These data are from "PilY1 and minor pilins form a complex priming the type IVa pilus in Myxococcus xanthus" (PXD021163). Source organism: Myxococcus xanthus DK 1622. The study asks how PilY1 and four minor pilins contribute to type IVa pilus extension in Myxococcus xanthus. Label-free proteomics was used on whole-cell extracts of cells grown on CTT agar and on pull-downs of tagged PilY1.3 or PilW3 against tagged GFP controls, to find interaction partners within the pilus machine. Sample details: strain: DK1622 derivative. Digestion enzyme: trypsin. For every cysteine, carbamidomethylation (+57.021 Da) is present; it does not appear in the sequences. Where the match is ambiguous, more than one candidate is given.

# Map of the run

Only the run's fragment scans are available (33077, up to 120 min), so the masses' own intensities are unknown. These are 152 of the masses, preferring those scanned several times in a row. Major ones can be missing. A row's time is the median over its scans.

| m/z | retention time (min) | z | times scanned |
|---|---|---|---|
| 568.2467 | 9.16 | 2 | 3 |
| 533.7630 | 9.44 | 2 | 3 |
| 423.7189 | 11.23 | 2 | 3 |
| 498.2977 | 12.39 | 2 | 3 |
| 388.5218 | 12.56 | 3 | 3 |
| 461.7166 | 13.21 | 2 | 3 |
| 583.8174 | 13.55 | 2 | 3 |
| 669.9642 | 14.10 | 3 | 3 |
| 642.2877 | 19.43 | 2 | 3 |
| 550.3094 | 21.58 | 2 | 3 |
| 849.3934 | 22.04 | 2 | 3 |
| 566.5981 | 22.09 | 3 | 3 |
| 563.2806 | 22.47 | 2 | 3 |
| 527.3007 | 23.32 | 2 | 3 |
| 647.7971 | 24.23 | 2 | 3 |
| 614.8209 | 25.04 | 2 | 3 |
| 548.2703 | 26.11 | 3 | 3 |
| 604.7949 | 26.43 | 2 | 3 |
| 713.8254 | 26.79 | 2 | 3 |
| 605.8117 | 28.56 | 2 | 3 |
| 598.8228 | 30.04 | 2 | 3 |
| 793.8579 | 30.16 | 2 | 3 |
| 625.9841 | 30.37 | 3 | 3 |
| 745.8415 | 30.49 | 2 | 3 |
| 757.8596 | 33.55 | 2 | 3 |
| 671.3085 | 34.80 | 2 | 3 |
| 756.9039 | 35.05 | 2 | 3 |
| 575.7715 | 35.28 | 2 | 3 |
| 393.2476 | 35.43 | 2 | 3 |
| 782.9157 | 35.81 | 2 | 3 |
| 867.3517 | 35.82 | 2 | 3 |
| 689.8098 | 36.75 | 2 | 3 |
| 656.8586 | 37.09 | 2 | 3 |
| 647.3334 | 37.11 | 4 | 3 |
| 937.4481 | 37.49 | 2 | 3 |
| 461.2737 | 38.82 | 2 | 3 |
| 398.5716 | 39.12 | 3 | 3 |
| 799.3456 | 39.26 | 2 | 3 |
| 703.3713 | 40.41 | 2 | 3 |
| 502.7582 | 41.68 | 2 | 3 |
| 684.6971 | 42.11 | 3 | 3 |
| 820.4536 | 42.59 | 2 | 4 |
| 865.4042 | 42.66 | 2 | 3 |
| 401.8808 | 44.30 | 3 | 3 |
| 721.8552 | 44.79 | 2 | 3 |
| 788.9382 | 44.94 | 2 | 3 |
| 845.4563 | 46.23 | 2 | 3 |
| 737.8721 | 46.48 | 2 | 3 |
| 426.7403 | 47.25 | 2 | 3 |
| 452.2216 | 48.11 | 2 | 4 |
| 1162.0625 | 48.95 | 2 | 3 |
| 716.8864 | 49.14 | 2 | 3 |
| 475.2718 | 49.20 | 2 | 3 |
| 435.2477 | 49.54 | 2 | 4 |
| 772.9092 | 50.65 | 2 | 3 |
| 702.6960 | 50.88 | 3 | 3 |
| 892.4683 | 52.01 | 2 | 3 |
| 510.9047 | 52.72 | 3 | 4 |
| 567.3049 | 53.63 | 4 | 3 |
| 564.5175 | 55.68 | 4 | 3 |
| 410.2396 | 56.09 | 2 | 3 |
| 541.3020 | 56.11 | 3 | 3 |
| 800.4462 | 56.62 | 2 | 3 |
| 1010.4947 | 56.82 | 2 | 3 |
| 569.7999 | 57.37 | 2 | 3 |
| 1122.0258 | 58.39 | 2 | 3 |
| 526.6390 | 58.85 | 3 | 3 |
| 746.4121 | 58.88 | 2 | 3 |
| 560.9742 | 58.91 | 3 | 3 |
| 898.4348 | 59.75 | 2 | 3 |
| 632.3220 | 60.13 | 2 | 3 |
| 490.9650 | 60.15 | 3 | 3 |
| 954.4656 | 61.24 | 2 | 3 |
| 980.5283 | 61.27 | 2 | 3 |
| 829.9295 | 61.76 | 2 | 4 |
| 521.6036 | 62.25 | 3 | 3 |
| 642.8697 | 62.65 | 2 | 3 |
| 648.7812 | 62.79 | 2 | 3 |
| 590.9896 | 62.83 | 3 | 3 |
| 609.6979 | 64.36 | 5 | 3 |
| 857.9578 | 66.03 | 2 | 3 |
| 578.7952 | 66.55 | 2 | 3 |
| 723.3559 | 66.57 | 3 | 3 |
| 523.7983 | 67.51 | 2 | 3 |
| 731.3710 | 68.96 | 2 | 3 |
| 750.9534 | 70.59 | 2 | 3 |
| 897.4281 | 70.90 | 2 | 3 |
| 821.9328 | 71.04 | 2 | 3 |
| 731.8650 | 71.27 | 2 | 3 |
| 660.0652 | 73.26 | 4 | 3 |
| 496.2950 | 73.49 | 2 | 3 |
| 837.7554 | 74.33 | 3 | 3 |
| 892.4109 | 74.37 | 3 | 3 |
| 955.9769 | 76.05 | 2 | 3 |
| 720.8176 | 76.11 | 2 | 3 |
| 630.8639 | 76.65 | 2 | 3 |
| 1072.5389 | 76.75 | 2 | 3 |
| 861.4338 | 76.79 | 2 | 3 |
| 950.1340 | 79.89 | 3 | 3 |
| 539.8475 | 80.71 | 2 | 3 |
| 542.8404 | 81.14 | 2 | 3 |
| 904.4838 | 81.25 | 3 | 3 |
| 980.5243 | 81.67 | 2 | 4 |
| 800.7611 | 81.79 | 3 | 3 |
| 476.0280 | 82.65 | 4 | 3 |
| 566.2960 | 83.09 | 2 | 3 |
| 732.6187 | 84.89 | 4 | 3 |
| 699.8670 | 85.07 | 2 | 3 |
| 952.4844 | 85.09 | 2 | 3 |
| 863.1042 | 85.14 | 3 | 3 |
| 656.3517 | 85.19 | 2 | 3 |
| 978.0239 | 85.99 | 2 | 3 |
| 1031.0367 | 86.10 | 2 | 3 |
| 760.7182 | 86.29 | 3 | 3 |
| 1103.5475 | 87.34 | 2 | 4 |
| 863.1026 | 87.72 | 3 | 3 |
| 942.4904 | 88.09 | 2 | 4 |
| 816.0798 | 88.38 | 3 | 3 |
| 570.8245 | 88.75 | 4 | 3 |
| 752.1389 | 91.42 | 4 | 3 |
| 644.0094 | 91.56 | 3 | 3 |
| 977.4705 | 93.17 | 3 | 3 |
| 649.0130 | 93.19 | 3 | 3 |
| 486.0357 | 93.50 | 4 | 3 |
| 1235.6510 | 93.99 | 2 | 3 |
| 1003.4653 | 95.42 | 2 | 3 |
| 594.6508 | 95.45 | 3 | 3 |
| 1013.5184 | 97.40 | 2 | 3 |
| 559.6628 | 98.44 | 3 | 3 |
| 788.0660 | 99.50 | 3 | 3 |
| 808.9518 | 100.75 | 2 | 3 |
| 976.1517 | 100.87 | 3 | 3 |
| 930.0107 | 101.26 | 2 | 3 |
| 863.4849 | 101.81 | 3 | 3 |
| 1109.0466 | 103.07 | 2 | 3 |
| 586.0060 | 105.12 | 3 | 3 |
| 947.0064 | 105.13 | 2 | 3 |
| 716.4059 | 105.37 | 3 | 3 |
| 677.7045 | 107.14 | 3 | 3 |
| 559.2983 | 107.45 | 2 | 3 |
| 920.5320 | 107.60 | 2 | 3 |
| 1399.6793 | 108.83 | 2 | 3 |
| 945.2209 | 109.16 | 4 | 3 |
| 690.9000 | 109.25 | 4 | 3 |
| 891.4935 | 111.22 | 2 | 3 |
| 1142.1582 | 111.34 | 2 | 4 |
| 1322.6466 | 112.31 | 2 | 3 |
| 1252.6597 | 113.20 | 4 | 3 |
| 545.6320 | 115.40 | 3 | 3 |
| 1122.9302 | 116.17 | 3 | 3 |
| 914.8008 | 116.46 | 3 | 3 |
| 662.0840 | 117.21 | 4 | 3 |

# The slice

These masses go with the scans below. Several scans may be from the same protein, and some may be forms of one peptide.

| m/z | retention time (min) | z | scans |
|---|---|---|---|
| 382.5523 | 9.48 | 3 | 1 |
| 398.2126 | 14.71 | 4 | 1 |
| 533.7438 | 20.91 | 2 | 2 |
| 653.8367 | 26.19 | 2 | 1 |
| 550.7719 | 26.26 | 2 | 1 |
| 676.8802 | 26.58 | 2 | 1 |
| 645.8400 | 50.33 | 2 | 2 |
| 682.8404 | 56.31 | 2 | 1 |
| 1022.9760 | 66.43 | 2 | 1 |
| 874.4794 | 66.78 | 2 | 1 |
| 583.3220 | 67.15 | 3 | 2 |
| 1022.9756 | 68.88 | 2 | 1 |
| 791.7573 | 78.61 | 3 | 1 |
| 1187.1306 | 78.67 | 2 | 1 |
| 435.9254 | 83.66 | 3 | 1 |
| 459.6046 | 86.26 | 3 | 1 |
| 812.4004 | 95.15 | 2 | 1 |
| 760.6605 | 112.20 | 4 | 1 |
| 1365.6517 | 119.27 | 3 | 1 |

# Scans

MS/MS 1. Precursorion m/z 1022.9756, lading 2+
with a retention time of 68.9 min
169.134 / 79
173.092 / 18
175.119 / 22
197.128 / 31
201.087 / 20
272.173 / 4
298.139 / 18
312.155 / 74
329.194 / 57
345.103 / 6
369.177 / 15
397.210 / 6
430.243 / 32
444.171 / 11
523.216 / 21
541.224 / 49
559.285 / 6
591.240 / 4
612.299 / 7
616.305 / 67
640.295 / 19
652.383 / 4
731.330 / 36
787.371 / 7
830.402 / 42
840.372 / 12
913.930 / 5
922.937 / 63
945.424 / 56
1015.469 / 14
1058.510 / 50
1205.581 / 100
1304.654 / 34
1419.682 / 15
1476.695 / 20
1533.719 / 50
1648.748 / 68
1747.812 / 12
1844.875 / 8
Sequences that fit: {"AEPVDGGDVFLDVDGETPGR": "99%"}
Annotated peaks: 169.134: PV-CO internal; 173.092: a2; 175.119: y1; 197.128: PV internal; 201.087: b2; 298.139: b3; 312.155: PVD internal; 329.194: y3; 345.103: DGGD internal; 369.177: PVDG internal; 397.210: b4; 430.243: y4; 541.224: PVDGGD internal; 559.285: y5; 616.305: y6; 731.330: y7; 830.402: y8; 840.372: b9; 913.930: y18-H2O^2; 922.937: y18^2; 945.424: y9; 1058.510: y10; 1205.581: y11; 1304.654: y12; 1419.682: y13; 1476.695: y14; 1533.719: y15; 1648.748: y16; 1747.812: y17; 1844.875: y18

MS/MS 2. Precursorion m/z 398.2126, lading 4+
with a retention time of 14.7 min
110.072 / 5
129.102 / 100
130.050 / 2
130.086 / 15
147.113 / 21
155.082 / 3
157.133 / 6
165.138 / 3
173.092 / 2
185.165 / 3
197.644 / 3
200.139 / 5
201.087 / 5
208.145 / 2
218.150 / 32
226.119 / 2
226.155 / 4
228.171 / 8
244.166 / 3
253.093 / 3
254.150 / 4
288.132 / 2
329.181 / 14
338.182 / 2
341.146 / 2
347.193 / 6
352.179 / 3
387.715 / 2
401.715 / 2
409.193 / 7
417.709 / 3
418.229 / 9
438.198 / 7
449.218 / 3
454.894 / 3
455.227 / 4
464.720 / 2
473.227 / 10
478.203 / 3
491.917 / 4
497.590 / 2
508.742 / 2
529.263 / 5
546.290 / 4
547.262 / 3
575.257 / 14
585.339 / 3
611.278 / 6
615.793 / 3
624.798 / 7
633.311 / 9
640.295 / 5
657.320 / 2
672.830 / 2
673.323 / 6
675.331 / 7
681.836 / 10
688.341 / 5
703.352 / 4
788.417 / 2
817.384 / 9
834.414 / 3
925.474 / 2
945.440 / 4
Sequences that fit: {"VKPPQDHIEQAEAK": "99%"}
Annotated peaks: 110.072: H immonium; 129.102: y1-H2O; 130.086: y1-NH3; 147.113: y1; 200.139: y2-H2O; 218.150: y2; 228.171: b2; 329.181: y3-H2O; 341.146: PQD internal; 347.193: y3; 401.715: b7^2; 418.229: y4; 438.198: PPQD internal; 454.894: y12^3; 455.227: y12^3 isotope; 478.203: PQDH internal; 497.590: y13^3; 529.263: y5-NH3; 546.290: y5; 575.257: PPQDH internal; 624.798: y11-NH3^2; 633.311: y11^2; 657.320: y6-H2O; 672.830: y12-H2O^2; 673.323: y12-NH3^2; 675.331: y6; 681.836: y12^2; 688.341: PPQDHI internal; 788.417: y7; 925.474: y8

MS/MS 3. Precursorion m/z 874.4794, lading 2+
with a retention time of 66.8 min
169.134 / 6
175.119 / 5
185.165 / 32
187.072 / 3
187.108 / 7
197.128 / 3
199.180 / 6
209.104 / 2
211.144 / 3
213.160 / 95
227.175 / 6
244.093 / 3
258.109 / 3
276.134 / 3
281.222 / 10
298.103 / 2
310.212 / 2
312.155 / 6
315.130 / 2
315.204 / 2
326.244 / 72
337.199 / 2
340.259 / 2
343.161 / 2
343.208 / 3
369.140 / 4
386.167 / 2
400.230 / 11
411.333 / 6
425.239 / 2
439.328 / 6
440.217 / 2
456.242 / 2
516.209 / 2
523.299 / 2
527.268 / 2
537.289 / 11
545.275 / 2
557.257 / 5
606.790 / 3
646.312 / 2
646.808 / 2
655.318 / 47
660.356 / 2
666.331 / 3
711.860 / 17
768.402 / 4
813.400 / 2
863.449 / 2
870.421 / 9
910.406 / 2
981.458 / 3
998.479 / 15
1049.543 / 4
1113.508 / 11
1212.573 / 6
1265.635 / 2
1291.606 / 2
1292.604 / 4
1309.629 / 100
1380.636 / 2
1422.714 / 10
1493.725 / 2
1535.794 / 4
Sequences that fit: {"LVILPVDQGFEHGPAR": "99%"}
Annotated peaks: 169.134: PV-CO internal; 175.119: y1; 185.165: a2; 197.128: PV internal; 199.180: IL-CO internal; 211.144: LP internal; 213.160: b2; 227.175: IL internal; 244.093: DQ internal; 310.212: LPV internal; 312.155: PVD internal; 326.244: b3; 343.161: VDQ internal; 343.208: y3; 400.230: y4; 411.333: a4; 425.239: LPVD internal; 439.328: b4; 440.217: PVDQ internal; 537.289: y5; 557.257: y10^2; 606.790: y11^2; 646.312: y12-H2O^2; 646.808: y12-NH3^2; 655.318: y12^2; 666.331: y6; 711.860: y13^2; 768.402: y14^2; 813.400: y7; 870.421: y8; 981.458: y9-NH3; 998.479: y9; 1113.508: y10; 1212.573: y11; 1291.606: y12-H2O; 1292.604: y12-NH3; 1309.629: y12; 1422.714: y13; 1535.794: y14

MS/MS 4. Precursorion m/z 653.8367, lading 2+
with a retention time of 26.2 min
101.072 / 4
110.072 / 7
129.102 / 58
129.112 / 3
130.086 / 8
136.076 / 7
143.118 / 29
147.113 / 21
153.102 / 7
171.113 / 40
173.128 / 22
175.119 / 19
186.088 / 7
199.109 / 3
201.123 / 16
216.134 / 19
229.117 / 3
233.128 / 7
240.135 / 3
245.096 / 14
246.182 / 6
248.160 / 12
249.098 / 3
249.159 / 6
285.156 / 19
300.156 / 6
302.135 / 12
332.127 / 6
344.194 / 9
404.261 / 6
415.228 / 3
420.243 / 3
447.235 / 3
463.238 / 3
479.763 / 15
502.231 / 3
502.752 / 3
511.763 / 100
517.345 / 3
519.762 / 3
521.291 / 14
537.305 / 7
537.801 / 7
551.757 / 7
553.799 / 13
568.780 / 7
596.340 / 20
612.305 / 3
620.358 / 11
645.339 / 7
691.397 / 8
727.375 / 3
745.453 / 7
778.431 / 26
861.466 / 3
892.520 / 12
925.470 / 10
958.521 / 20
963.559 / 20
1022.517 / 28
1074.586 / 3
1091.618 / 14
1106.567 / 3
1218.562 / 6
Sequences that fit: {"VANPM[+15.9949]SAVTSSVK": "99%"}
Annotated peaks: 129.102: y1-H2O; 130.086: y1-NH3; 143.118: a2; 147.113: y1; 153.102: b2-H2O; 171.113: b2; 173.128: VT-CO internal; 186.088: AN internal; 201.123: VT internal; 245.096: PM[+15.9949] internal; 246.182: y2; 285.156: b3; 332.127: PM[+15.9949]S internal; 420.243: y4; 463.238: y9^2; 479.763: y10-CH4SO^2; 502.231: PM[+15.9949]SAV internal; 502.752: y10-H2O^2; 511.763: y10^2; 521.291: y5; 568.780: y11^2; 620.358: y6; 691.397: y7; 778.431: y8; 861.466: y9-CH4SO; 925.470: y9; 958.521: y10-CH4SO; 1022.517: y10

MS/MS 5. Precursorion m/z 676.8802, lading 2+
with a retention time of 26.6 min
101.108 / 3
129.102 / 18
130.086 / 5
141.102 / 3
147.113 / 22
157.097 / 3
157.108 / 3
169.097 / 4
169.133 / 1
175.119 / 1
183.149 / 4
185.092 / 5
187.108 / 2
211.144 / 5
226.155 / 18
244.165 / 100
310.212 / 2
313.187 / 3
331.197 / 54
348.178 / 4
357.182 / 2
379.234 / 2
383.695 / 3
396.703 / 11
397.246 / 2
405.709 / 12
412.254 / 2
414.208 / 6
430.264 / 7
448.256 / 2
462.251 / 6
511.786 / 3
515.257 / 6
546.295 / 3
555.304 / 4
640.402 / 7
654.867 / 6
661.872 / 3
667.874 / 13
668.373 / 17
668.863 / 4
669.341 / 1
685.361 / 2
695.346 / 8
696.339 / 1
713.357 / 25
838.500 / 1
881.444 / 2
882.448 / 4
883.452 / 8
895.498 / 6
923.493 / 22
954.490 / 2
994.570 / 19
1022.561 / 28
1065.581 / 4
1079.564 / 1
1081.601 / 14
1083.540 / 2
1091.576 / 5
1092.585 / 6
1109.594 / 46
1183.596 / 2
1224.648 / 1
Sequences that fit: {"RGAETPTPLVSPK": "90%"}
Annotated peaks: 101.108: K immonium; 129.102: y1-H2O; 130.086: y1-NH3; 147.113: y1; 157.097: SP-CO internal; 169.097: VS-H2O internal; 183.149: PL-CO internal; 185.092: SP internal; 187.108: VS internal; 211.144: PL internal; 226.155: y2-H2O; 244.165: y2; 310.212: PLV internal; 313.187: y3-H2O; 331.197: y3; 348.178: b7-H2O^2; 357.182: b7^2; 396.703: b8-H2O^2; 397.246: PLVS internal; 405.709: b8^2; 412.254: y4-H2O; 414.208: b4; 430.264: y4; 462.251: b9^2; 511.786: b10^2; 515.257: b5; 546.295: b11-H2O^2; 555.304: b11^2; 640.402: y6; 667.874: prec-H2O^2; 668.373: prec-NH3^2; 685.361: a7; 695.346: b7-H2O; 713.357: b7; 838.500: y8; 895.498: a9; 923.493: b9; 994.570: a10; 1022.561: b10; 1081.601: a11; 1091.576: b11-H2O; 1092.585: b11-H2O isotope; 1109.594: b11

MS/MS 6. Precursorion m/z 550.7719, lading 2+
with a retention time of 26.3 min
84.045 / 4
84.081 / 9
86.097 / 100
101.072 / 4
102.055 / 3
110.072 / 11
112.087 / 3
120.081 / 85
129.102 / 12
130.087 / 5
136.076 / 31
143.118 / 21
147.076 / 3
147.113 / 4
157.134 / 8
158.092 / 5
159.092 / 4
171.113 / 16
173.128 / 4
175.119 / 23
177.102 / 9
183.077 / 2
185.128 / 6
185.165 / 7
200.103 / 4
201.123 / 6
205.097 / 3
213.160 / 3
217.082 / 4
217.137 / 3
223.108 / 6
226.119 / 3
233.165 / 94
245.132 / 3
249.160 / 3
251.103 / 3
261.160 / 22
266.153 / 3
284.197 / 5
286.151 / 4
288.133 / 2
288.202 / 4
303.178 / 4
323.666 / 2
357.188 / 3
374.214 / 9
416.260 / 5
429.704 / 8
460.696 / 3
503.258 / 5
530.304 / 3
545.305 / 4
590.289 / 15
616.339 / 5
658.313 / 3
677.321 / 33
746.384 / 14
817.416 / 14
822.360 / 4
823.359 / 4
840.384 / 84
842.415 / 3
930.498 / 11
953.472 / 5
Sequences that fit: {"FIYSSEAQR": "99%"}
Annotated peaks: 84.045: E-H2O immonium; 86.097: L/I immonium; 101.072: Q immonium; 102.055: E immonium; 112.087: R-NH3 immonium; 120.081: F immonium; 136.076: Y immonium; 158.092: y1-NH3; 175.119: y1; 200.103: AQ internal; 217.082: SE internal; 223.108: YS-CO internal; 233.165: a2; 251.103: YS internal; 261.160: b2; 286.151: y2-NH3; 303.178: y2; 357.188: y3-NH3; 374.214: y3; 503.258: y4; 590.289: y5; 677.321: y6; 823.359: y7-NH3; 840.384: y7; 953.472: y8

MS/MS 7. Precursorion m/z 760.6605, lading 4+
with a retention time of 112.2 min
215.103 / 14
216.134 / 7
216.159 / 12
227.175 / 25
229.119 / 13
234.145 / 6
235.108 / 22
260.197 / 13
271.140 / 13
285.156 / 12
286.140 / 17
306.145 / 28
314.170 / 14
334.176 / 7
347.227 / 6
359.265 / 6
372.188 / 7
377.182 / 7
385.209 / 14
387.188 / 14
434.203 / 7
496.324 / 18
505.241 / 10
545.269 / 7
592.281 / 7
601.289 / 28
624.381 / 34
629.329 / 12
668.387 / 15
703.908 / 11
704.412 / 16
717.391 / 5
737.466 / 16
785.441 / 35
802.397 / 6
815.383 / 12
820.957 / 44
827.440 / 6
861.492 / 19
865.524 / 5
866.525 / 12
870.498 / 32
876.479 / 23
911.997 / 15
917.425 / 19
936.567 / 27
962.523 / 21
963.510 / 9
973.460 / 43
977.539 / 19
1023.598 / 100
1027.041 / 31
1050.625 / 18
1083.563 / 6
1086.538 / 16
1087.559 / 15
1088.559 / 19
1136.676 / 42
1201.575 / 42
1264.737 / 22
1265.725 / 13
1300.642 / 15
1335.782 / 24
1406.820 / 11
Sequences that fit: {"GNLSKEGETGIDVVAYAAQISAQLGAHVIK": "99%"}
Annotated peaks: 215.103: DV internal; 216.134: SK internal; 229.119: ID internal; 235.108: AY internal; 260.197: y2; 271.140: AAQ internal; 285.156: b3; 286.140: GID internal; 306.145: AYA internal; 314.170: DVV internal; 334.176: VAY internal; 359.265: y3; 372.188: b4; 377.182: AYAA internal; 385.209: GIDV internal; 387.188: TGID internal; 434.203: YAAQ internal; 496.324: y4; 592.281: b12-H2O^2; 601.289: b12^2; 624.381: y6; 629.329: b6; 668.387: y13^2; 703.908: y14^2; 704.412: y14^2 isotope; 737.466: y7; 785.441: y15^2; 815.383: b8; 820.957: y16^2; 861.492: y17-H2O^2; 865.524: y8; 870.498: y17^2; 936.567: y9; 973.460: b10; 977.539: y19^2; 1023.598: y10; 1086.538: b11; 1136.676: y11; 1201.575: b12; 1264.737: y12; 1300.642: b13; 1335.782: y13; 1406.820: y14

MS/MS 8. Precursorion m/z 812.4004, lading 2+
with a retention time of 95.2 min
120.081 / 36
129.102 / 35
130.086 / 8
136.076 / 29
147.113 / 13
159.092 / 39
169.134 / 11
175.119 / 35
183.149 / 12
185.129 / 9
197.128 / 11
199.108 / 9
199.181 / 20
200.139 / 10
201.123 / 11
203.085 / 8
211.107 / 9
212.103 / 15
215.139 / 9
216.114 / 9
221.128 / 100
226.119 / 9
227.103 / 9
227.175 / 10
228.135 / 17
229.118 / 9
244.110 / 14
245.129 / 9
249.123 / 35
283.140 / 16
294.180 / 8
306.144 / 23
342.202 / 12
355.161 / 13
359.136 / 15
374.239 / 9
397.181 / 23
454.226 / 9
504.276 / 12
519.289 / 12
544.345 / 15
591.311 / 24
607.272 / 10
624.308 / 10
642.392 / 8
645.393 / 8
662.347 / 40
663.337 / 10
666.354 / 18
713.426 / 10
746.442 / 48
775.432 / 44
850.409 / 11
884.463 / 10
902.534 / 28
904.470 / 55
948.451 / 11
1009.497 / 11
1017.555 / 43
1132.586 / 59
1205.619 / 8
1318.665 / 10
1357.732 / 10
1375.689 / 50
Sequences that fit: {"TFGWDLELASSLER": "90%"}
Annotated peaks: 120.081: F immonium; 159.092: W immonium; 175.119: y1; 185.129: LA internal; 201.123: SL internal; 216.114: GW-CO internal; 221.128: a2; 229.118: DL internal; 244.110: GW internal; 249.123: b2; 306.144: b3; 359.136: GWD internal; 504.276: y4; 591.311: y5; 662.347: y6; 775.432: y7; 904.470: y8; 1017.555: y9; 1132.586: y10; 1318.665: y11; 1375.689: y12

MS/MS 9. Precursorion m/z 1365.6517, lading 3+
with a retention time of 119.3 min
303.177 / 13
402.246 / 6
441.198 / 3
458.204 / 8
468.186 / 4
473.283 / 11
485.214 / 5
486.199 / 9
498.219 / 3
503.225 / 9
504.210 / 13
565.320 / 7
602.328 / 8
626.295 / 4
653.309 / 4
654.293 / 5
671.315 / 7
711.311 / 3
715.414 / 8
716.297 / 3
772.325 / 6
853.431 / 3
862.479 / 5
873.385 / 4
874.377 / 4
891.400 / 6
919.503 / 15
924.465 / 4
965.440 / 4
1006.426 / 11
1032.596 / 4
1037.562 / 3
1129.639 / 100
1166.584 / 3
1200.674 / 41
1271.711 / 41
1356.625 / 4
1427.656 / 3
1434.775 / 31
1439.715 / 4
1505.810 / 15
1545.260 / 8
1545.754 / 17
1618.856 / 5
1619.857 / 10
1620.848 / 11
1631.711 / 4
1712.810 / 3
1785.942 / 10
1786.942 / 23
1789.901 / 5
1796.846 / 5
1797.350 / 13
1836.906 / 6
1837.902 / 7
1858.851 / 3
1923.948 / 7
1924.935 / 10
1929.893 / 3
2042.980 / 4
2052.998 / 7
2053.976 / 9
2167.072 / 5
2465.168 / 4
Sequences that fit: {"SFGPNPAGYDPDYHINLAIESGCNAYAAPLGFLEAVAGR": "99%"}
Annotated peaks: 303.177: y3; 402.246: y4; 473.283: y5; 485.214: b5-H2O; 486.199: b5-NH3; 503.225: b5; 504.210: PAGYD internal; 565.320: y11^2; 602.328: y6; 626.295: PDYHI internal; 653.309: b7-H2O; 654.293: b7-NH3; 671.315: b7; 711.311: b8-NH3; 715.414: y7; 862.479: y8; 873.385: b16^2; 874.377: b9-NH3; 891.400: b9; 919.503: y9; 965.440: b18^2; 1006.426: b10; 1129.639: y11; 1166.584: y23-H2O^2; 1200.674: y12; 1271.711: y13; 1434.775: y14; 1505.810: y15; 1545.260: y29^2; 1545.754: y29^2 isotope; 1619.857: y16; 1620.848: y16 isotope; 1631.711: b15; 1712.810: y32^2; 1836.906: y18; 1837.902: y18 isotope; 1858.851: b17; 1923.948: y19; 1929.893: b18; 2052.998: y20

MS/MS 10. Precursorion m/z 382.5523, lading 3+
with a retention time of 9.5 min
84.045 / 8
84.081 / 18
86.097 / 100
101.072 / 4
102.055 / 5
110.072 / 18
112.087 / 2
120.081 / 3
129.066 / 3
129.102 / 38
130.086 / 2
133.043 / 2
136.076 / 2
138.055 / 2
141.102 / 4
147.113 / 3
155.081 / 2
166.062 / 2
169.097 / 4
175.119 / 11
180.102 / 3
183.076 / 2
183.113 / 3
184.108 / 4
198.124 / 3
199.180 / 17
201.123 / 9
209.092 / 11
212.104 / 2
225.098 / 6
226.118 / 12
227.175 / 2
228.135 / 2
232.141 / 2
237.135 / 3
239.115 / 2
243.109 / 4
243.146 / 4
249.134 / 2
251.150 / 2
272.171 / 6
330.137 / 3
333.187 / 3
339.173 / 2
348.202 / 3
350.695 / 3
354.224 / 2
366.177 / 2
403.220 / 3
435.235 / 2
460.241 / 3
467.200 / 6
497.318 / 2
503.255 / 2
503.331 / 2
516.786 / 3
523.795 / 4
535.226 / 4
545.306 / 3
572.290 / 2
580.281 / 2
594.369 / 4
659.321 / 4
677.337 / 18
Sequences that fit: {"LLNKPLHSHS": "99%"}
Annotated peaks: 84.081: K-NH3 immonium; 86.097: L/I immonium; 110.072: H immonium; 199.180: a2; 225.098: y2-H2O; 227.175: b2; 228.135: LN internal; 243.109: y2; 243.146: NK internal; 251.150: LH internal; 330.137: y3; 339.173: y6^2; 348.202: PLH internal; 403.220: y7^2; 435.235: PLHS internal; 460.241: y8^2; 467.200: y4; 516.786: y9^2; 572.290: PLHSH internal; 580.281: y5; 659.321: y6-H2O; 677.337: y6

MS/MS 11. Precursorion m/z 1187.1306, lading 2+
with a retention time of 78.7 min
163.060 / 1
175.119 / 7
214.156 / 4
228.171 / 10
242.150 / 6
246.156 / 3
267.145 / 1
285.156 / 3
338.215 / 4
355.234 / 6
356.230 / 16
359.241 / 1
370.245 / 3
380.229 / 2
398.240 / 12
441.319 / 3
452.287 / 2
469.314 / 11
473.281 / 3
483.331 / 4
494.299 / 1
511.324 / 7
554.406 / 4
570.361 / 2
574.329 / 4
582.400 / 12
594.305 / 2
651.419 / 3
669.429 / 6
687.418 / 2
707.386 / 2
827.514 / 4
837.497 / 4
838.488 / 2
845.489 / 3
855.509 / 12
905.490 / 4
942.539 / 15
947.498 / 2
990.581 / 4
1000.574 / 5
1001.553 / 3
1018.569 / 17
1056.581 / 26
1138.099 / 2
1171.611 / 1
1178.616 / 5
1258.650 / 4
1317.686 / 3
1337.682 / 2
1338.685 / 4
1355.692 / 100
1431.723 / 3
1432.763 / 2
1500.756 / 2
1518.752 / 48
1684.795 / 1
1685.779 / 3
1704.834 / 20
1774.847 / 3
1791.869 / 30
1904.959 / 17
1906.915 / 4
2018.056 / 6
Sequences that fit: {"VKQILSWYPSDNPGTLTNLAR": "99%"}
Annotated peaks: 175.119: y1; 214.156: QI-CO internal; 228.171: b2; 242.150: QI internal; 246.156: y2; 338.215: b3-H2O; 355.234: QIL internal; 356.230: b3; 359.241: y3; 370.245: KQI internal; 441.319: a4; 452.287: b4-NH3; 469.314: b4; 473.281: y4; 483.331: KQIL internal; 554.406: a5; 574.329: y5; 582.400: b5; 651.419: b6-H2O; 669.429: b6; 687.418: y6; 827.514: a7; 837.497: b7-H2O; 838.488: b7-NH3; 845.489: y8; 855.509: b7; 942.539: y9; 990.581: a8; 1000.574: b8-H2O; 1001.553: b8-NH3; 1018.569: b8; 1056.581: y10; 1171.611: y11; 1178.616: prec-NH3^2; 1258.650: y12; 1317.686: b11; 1337.682: y13-H2O; 1338.685: y13-NH3; 1355.692: y13; 1431.723: b12; 1500.756: y14-H2O; 1518.752: y14; 1704.834: y15; 1774.847: y16-NH3; 1791.869: y16; 1904.959: y17; 2018.056: y18

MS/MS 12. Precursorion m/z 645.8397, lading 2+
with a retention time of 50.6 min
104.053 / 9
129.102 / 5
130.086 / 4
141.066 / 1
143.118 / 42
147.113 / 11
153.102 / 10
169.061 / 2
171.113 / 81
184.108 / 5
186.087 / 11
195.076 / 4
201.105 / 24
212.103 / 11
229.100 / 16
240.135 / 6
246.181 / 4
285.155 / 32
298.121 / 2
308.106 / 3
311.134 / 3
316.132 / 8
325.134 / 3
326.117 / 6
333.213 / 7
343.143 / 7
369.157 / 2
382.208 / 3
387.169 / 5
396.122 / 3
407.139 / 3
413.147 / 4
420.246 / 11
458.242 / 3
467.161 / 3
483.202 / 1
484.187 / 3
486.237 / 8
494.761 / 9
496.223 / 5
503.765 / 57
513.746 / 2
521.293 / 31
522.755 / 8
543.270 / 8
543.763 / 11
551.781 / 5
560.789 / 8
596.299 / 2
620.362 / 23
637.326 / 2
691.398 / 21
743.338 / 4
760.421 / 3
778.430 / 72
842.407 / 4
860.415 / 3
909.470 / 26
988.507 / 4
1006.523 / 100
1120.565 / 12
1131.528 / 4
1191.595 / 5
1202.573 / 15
Compared with scan 4, the neutral mass is about 15.99 Da lighter. Shared peaks include scan 4's b3, y1, y2, y4, y5, y6, y7 and y8. Moved by the same mass, divided by the ion's charge: that scan's y9 to 909.470, y10 to 1006.523, y10^2 to 503.765, y11^2 to 560.789.
Sequences that fit: {"VANPMSAVTSSVK": "99%"}
Annotated peaks: 104.053: M immonium; 129.102: y1-H2O; 130.086: y1-NH3; 143.118: a2; 147.113: y1; 153.102: b2-H2O; 171.113: b2; 184.108: NP-CO internal; 186.087: AN internal; 201.105: PM-CO internal; 212.103: NP internal; 229.100: PM internal; 246.181: y2; 285.155: b3; 298.121: PMS-H2O internal; 316.132: PMS internal; 333.213: y3; 343.143: NPM internal; 382.208: b4; 387.169: PMSA internal; 420.246: y4; 486.237: PMSAV internal; 494.761: y10-H2O^2; 496.223: b5-NH3; 503.765: y10^2; 521.293: y5; 551.781: y11-H2O^2; 560.789: y11^2; 596.299: y12^2; 620.362: y6; 637.326: prec-NH3^2; 691.398: y7; 760.421: y8-H2O; 778.430: y8; 909.470: y9; 988.507: y10-H2O; 1006.523: y10; 1120.565: y11; 1191.595: y12

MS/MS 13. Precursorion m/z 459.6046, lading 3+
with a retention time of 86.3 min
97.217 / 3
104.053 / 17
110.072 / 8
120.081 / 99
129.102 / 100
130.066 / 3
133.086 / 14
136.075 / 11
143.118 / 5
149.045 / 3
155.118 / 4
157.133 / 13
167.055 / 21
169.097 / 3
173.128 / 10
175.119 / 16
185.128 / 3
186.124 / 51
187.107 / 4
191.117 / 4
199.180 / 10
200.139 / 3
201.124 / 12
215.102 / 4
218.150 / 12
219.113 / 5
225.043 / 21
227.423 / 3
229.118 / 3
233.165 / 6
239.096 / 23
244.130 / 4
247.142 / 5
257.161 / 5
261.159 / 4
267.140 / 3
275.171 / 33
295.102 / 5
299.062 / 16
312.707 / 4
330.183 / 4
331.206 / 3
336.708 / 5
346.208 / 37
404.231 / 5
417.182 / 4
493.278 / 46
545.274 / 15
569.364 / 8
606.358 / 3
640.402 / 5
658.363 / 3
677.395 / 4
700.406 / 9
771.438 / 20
Sequences that fit: {"LLKDVMAIFAGKA": "99%"}
Annotated peaks: 104.053: M immonium; 120.081: F immonium; 157.133: AI-CO internal; 185.128: AI internal; 186.124: GK internal; 187.107: DV-CO internal; 191.117: FA-CO internal; 199.180: a2; 200.139: y2-H2O; 201.124: y2-NH3; 215.102: DV internal; 218.150: y2; 219.113: FA internal; 233.165: IF-CO internal; 244.130: KD internal; 247.142: y5^2; 257.161: y3-H2O; 261.159: IF internal; 275.171: y3; 346.208: y4; 404.231: FAGK internal; 417.182: DVMA internal; 493.278: y5; 569.364: b5; 606.358: y6; 677.395: y7; 700.406: b6; 771.438: b7

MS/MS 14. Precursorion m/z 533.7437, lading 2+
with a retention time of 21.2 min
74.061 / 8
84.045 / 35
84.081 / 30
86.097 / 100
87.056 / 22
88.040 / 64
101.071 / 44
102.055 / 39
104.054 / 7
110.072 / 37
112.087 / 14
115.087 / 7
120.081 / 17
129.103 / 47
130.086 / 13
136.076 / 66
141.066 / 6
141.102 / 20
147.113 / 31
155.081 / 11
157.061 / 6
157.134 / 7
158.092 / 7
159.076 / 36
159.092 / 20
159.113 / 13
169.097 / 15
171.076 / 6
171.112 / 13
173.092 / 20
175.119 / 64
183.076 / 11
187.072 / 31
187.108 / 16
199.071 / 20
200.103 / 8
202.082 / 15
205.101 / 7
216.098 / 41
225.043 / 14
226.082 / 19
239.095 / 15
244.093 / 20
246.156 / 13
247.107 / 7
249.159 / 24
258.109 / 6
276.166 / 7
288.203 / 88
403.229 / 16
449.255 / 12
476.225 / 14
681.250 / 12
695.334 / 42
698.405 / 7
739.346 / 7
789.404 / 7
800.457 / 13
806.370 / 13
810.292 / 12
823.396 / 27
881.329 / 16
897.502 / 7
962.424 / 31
Sequences that fit: {"NEQYEDLR": "99%"}
Annotated peaks: 84.045: E-H2O immonium; 86.097: L/I immonium; 87.056: a1; 88.040: D immonium; 101.071: Q immonium; 102.055: E immonium; 112.087: R-NH3 immonium; 136.076: Y immonium; 158.092: y1-NH3; 175.119: y1; 216.098: a2; 226.082: b2-H2O; 244.093: b2; 288.203: y2; 403.229: y3; 695.334: y5; 806.370: y6-NH3; 823.396: y6

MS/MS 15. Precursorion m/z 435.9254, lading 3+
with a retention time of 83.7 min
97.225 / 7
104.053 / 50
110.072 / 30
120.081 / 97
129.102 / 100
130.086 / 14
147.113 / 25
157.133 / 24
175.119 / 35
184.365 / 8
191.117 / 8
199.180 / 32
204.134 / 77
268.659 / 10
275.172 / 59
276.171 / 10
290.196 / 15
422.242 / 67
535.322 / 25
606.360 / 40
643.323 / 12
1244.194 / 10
Relative to scan 13, this peptide measures about 71.04 Da lighter. Shifted by that mass: scan 13's y2 to 147.113 (y1 here), y3 to 204.134 (y2 here), y4 to 275.172 (y3 here), y5 to 422.242 (y4 here), y6 to 535.322 (y5 here).
Sequences that fit: {"LLKDVMAIFAGK": "99%"}
Annotated peaks: 104.053: M immonium; 120.081: F immonium; 129.102: y1-H2O; 130.086: y1-NH3; 147.113: y1; 199.180: a2; 204.134: y2; 275.172: y3; 422.242: y4; 535.322: y5; 606.360: y6

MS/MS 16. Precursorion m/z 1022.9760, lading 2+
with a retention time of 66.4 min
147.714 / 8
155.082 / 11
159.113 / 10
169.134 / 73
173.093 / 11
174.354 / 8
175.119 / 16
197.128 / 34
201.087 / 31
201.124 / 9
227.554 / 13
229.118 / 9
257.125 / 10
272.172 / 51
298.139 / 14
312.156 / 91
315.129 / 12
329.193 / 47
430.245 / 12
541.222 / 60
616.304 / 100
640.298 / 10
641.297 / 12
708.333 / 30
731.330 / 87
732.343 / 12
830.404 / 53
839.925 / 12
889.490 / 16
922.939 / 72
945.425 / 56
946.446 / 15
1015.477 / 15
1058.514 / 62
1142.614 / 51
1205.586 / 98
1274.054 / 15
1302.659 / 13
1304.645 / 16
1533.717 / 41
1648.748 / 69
The same precursor as scan 1, but 2 min earlier. Recurring here: that scan's y8, y9, y10, y11, y12, y15, y16 and y18^2.
Sequences that fit: {"AEPVDGGDVFLDVDGETPGR": "99%"}
Annotated peaks: 155.082: PG internal; 169.134: PV-CO internal; 173.093: a2; 175.119: y1; 197.128: PV internal; 201.087: b2; 201.124: LD-CO internal; 229.118: LD internal; 298.139: b3; 312.156: PVD internal; 329.193: y3; 430.245: y4; 541.222: PVDGGD internal; 616.304: y6; 731.330: y7; 830.404: y8; 922.939: y18^2; 945.425: y9; 1058.514: y10; 1205.586: y11; 1304.645: y12; 1533.717: y15; 1648.748: y16

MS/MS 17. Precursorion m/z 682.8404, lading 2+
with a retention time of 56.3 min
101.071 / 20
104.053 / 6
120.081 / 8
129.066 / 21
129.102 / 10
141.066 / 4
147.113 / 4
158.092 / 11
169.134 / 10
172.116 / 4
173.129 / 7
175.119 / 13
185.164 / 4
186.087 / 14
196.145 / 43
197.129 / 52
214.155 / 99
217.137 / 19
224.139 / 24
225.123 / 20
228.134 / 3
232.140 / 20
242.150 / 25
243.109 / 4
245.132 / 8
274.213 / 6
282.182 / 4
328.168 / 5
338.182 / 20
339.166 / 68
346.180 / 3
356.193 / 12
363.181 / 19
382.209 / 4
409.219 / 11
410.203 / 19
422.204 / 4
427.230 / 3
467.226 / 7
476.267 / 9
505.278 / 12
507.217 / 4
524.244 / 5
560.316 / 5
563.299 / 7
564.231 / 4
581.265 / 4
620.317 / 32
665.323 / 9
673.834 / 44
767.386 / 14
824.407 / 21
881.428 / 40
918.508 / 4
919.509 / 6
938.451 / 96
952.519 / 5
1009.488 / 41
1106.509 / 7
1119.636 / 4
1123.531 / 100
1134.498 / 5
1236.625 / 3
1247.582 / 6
Sequences that fit: {"QINAGGGFGSIMGR": "99%"}
Annotated peaks: 101.071: a1; 104.053: M immonium; 120.081: F immonium; 129.066: AG internal; 158.092: y1-NH3; 175.119: y1; 186.087: NA internal; 214.155: a2; 217.137: IM-CO internal; 224.139: b2-H2O; 225.123: b2-NH3; 228.134: IN internal; 232.140: y2; 242.150: b2; 243.109: NAG internal; 245.132: IM internal; 338.182: b3-H2O; 339.166: b3-NH3; 356.193: b3; 363.181: y3; 409.219: b4-H2O; 410.203: b4-NH3; 427.230: b4; 467.226: b5-NH3; 476.267: y4; 524.244: b6-NH3; 563.299: y5; 581.265: b7-NH3; 620.317: y6; 673.834: prec-H2O^2; 767.386: y7; 824.407: y8; 881.428: y9; 938.451: y10; 1009.488: y11; 1106.509: y12-NH3; 1123.531: y12; 1236.625: y13

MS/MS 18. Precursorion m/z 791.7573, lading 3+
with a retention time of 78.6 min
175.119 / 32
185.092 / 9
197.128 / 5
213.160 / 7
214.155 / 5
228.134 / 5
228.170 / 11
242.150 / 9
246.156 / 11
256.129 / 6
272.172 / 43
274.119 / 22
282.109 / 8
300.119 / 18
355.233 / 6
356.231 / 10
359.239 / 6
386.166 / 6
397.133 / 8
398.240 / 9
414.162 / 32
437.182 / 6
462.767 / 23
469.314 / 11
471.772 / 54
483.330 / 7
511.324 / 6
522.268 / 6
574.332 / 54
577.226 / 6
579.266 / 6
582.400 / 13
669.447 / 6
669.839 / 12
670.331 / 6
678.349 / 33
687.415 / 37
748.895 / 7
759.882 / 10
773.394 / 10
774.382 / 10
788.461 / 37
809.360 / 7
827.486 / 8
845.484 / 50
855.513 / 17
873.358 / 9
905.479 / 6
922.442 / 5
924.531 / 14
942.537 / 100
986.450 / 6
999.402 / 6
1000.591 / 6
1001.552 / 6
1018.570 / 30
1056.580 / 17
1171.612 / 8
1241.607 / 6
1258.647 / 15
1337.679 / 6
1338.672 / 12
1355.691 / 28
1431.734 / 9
Same neutral mass as scan 11, at another charge and at about the same time. Recurring here: that scan's y5, y6, y8, y9, y10, y11, y12 and y13.
Sequences that fit: {"VKQILSWYPSDNPGTLTNLAR": "99%"}
Annotated peaks: 175.119: y1; 185.092: PS internal; 214.155: QI-CO internal; 228.134: NL internal; 228.170: b2; 242.150: QI internal; 246.156: y2; 256.129: PGT internal; 274.119: SW internal; 282.109: PSD-H2O internal; 300.119: PSD internal; 355.233: QIL internal; 356.231: b3; 359.239: y3; 414.162: PSDN internal; 437.182: SWY internal; 462.767: y9-H2O^2; 469.314: b4; 471.772: y9^2; 483.330: KQIL internal; 574.332: y5; 582.400: b5; 669.839: y13-NH3^2; 678.349: y13^2; 687.415: y6; 759.882: y14^2; 788.461: y7; 845.484: y8; 855.513: b7; 924.531: y9-H2O; 942.537: y9; 1001.552: b8-NH3; 1018.570: b8; 1056.580: y10; 1171.612: y11; 1241.607: y12-NH3; 1258.647: y12; 1337.679: y13-H2O; 1338.672: y13-NH3; 1355.691: y13; 1431.734: b12

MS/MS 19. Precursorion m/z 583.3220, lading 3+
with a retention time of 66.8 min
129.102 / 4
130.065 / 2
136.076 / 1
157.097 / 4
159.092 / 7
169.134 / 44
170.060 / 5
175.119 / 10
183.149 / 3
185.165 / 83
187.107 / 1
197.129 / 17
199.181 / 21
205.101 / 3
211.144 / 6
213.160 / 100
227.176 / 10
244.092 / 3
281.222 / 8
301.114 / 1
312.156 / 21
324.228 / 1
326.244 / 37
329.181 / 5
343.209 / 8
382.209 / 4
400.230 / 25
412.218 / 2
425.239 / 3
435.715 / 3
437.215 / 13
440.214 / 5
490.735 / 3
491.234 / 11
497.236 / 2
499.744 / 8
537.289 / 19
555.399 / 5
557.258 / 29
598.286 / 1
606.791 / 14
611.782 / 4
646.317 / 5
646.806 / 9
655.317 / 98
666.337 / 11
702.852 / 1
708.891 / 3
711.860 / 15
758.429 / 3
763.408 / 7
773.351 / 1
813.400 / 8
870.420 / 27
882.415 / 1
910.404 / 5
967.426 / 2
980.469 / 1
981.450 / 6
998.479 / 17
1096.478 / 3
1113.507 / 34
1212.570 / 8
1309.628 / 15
The same neutral mass as scan 3, in a different charge state and at about the same time. Shared peaks include scan 3's y9, y10, y10^2, y11, y11^2, y12, y12^2 and y13^2.
Sequences that fit: {"LVILPVDQGFEHGPAR": "99%"}
Annotated peaks: 169.134: PV-CO internal; 175.119: y1; 183.149: LP-CO internal; 185.165: a2; 197.129: PV internal; 199.181: IL-CO internal; 211.144: LP internal; 213.160: b2; 227.176: IL internal; 244.092: DQ internal; 301.114: DQG internal; 312.156: PVD internal; 324.228: ILP internal; 326.244: b3; 343.209: y3; 400.230: y4; 425.239: LPVD internal; 435.715: y8^2; 440.214: PVDQ internal; 490.735: y9-H2O^2; 491.234: y9-NH3^2; 497.236: PVDQG internal; 499.744: y9^2; 537.289: y5; 557.258: y10^2; 606.791: y11^2; 646.317: y12-H2O^2; 646.806: y12-NH3^2; 655.317: y12^2; 666.337: y6; 702.852: y13-H2O^2; 711.860: y13^2; 813.400: y7; 870.420: y8; 980.469: y9-H2O; 981.450: y9-NH3; 998.479: y9; 1096.478: y10-NH3; 1113.507: y10; 1212.570: y11; 1309.628: y12

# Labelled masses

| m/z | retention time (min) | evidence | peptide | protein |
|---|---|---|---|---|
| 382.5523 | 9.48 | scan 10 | LLNKPLHSHS | PilZ domain-containing protein (Q1D9C6) |
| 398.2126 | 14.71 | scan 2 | VKPPQDHIEQAEAK | fructose-bisphosphate aldolase (Q1D5Z8) |
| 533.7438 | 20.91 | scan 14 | NEQYEDLR | fructose-bisphosphate aldolase (Q1D5Z8) |
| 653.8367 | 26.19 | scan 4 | VANPM[+15.9949]SAVTSSVK | fructose-bisphosphate aldolase (Q1D5Z8) |
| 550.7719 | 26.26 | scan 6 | FIYSSEAQR | PilZ domain-containing protein (Q1D9C6) |
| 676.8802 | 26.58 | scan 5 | RGAETPTPLVSPK | - |
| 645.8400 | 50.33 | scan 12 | VANPMSAVTSSVK | fructose-bisphosphate aldolase (Q1D5Z8) |
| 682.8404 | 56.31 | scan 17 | QINAGGGFGSIMGR | fructose-bisphosphate aldolase (Q1D5Z8) |
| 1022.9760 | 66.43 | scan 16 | AEPVDGGDVFLDVDGETPGR | DAGKc domain-containing protein (Q1D3C4) |
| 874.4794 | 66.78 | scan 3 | LVILPVDQGFEHGPAR | fructose-bisphosphate aldolase (Q1D5Z8) |
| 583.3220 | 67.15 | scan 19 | LVILPVDQGFEHGPAR | fructose-bisphosphate aldolase (Q1D5Z8) |
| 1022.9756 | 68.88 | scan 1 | AEPVDGGDVFLDVDGETPGR | DAGKc domain-containing protein (Q1D3C4) |
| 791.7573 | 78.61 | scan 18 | VKQILSWYPSDNPGTLTNLAR | fructose-bisphosphate aldolase (Q1D5Z8) |
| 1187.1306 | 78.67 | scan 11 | VKQILSWYPSDNPGTLTNLAR | fructose-bisphosphate aldolase (Q1D5Z8) |
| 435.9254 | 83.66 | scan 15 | LLKDVMAIFAGK | fructose-bisphosphate aldolase (Q1D5Z8) |
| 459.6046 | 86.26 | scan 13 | LLKDVMAIFAGKA | fructose-bisphosphate aldolase (Q1D5Z8) |
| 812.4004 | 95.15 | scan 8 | TFGWDLELASSLER | DAGKc domain-containing protein (Q1D3C4) |
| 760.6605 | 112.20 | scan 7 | GNLSKEGETGIDVVAYAAQISAQLGAHVIK | fructose-bisphosphate aldolase (Q1D5Z8) |
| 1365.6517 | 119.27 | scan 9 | SFGPNPAGYDPDYHINLAIESGCNAYAAPLGFLEAVAGR | fructose-bisphosphate aldolase (Q1D5Z8) |

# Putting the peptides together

- Scans 1, 8 and 16: 2 peptides of DAGKc domain-containing protein (MXAN_4683, Q1D3C4). These scans cover residues 103-116 and 272-291 of its 308 residues.
- Scans 2, 3, 4, 7, 9, 11, 12, 13, 14, 15, 17, 18 and 19: 10 peptides of fructose-bisphosphate aldolase (MXAN_3743, Q1D5Z8). These scans cover residues 24-44, 57-111, 131-143, 165-172, 193-236, 286-299 and 312-324 of its 324 residues.
- Scans 6 and 10: 2 peptides of PilZ domain-containing protein (MXAN_2528, Q1D9C6). These scans cover residues 92-100 and 123-132 of its 132 residues.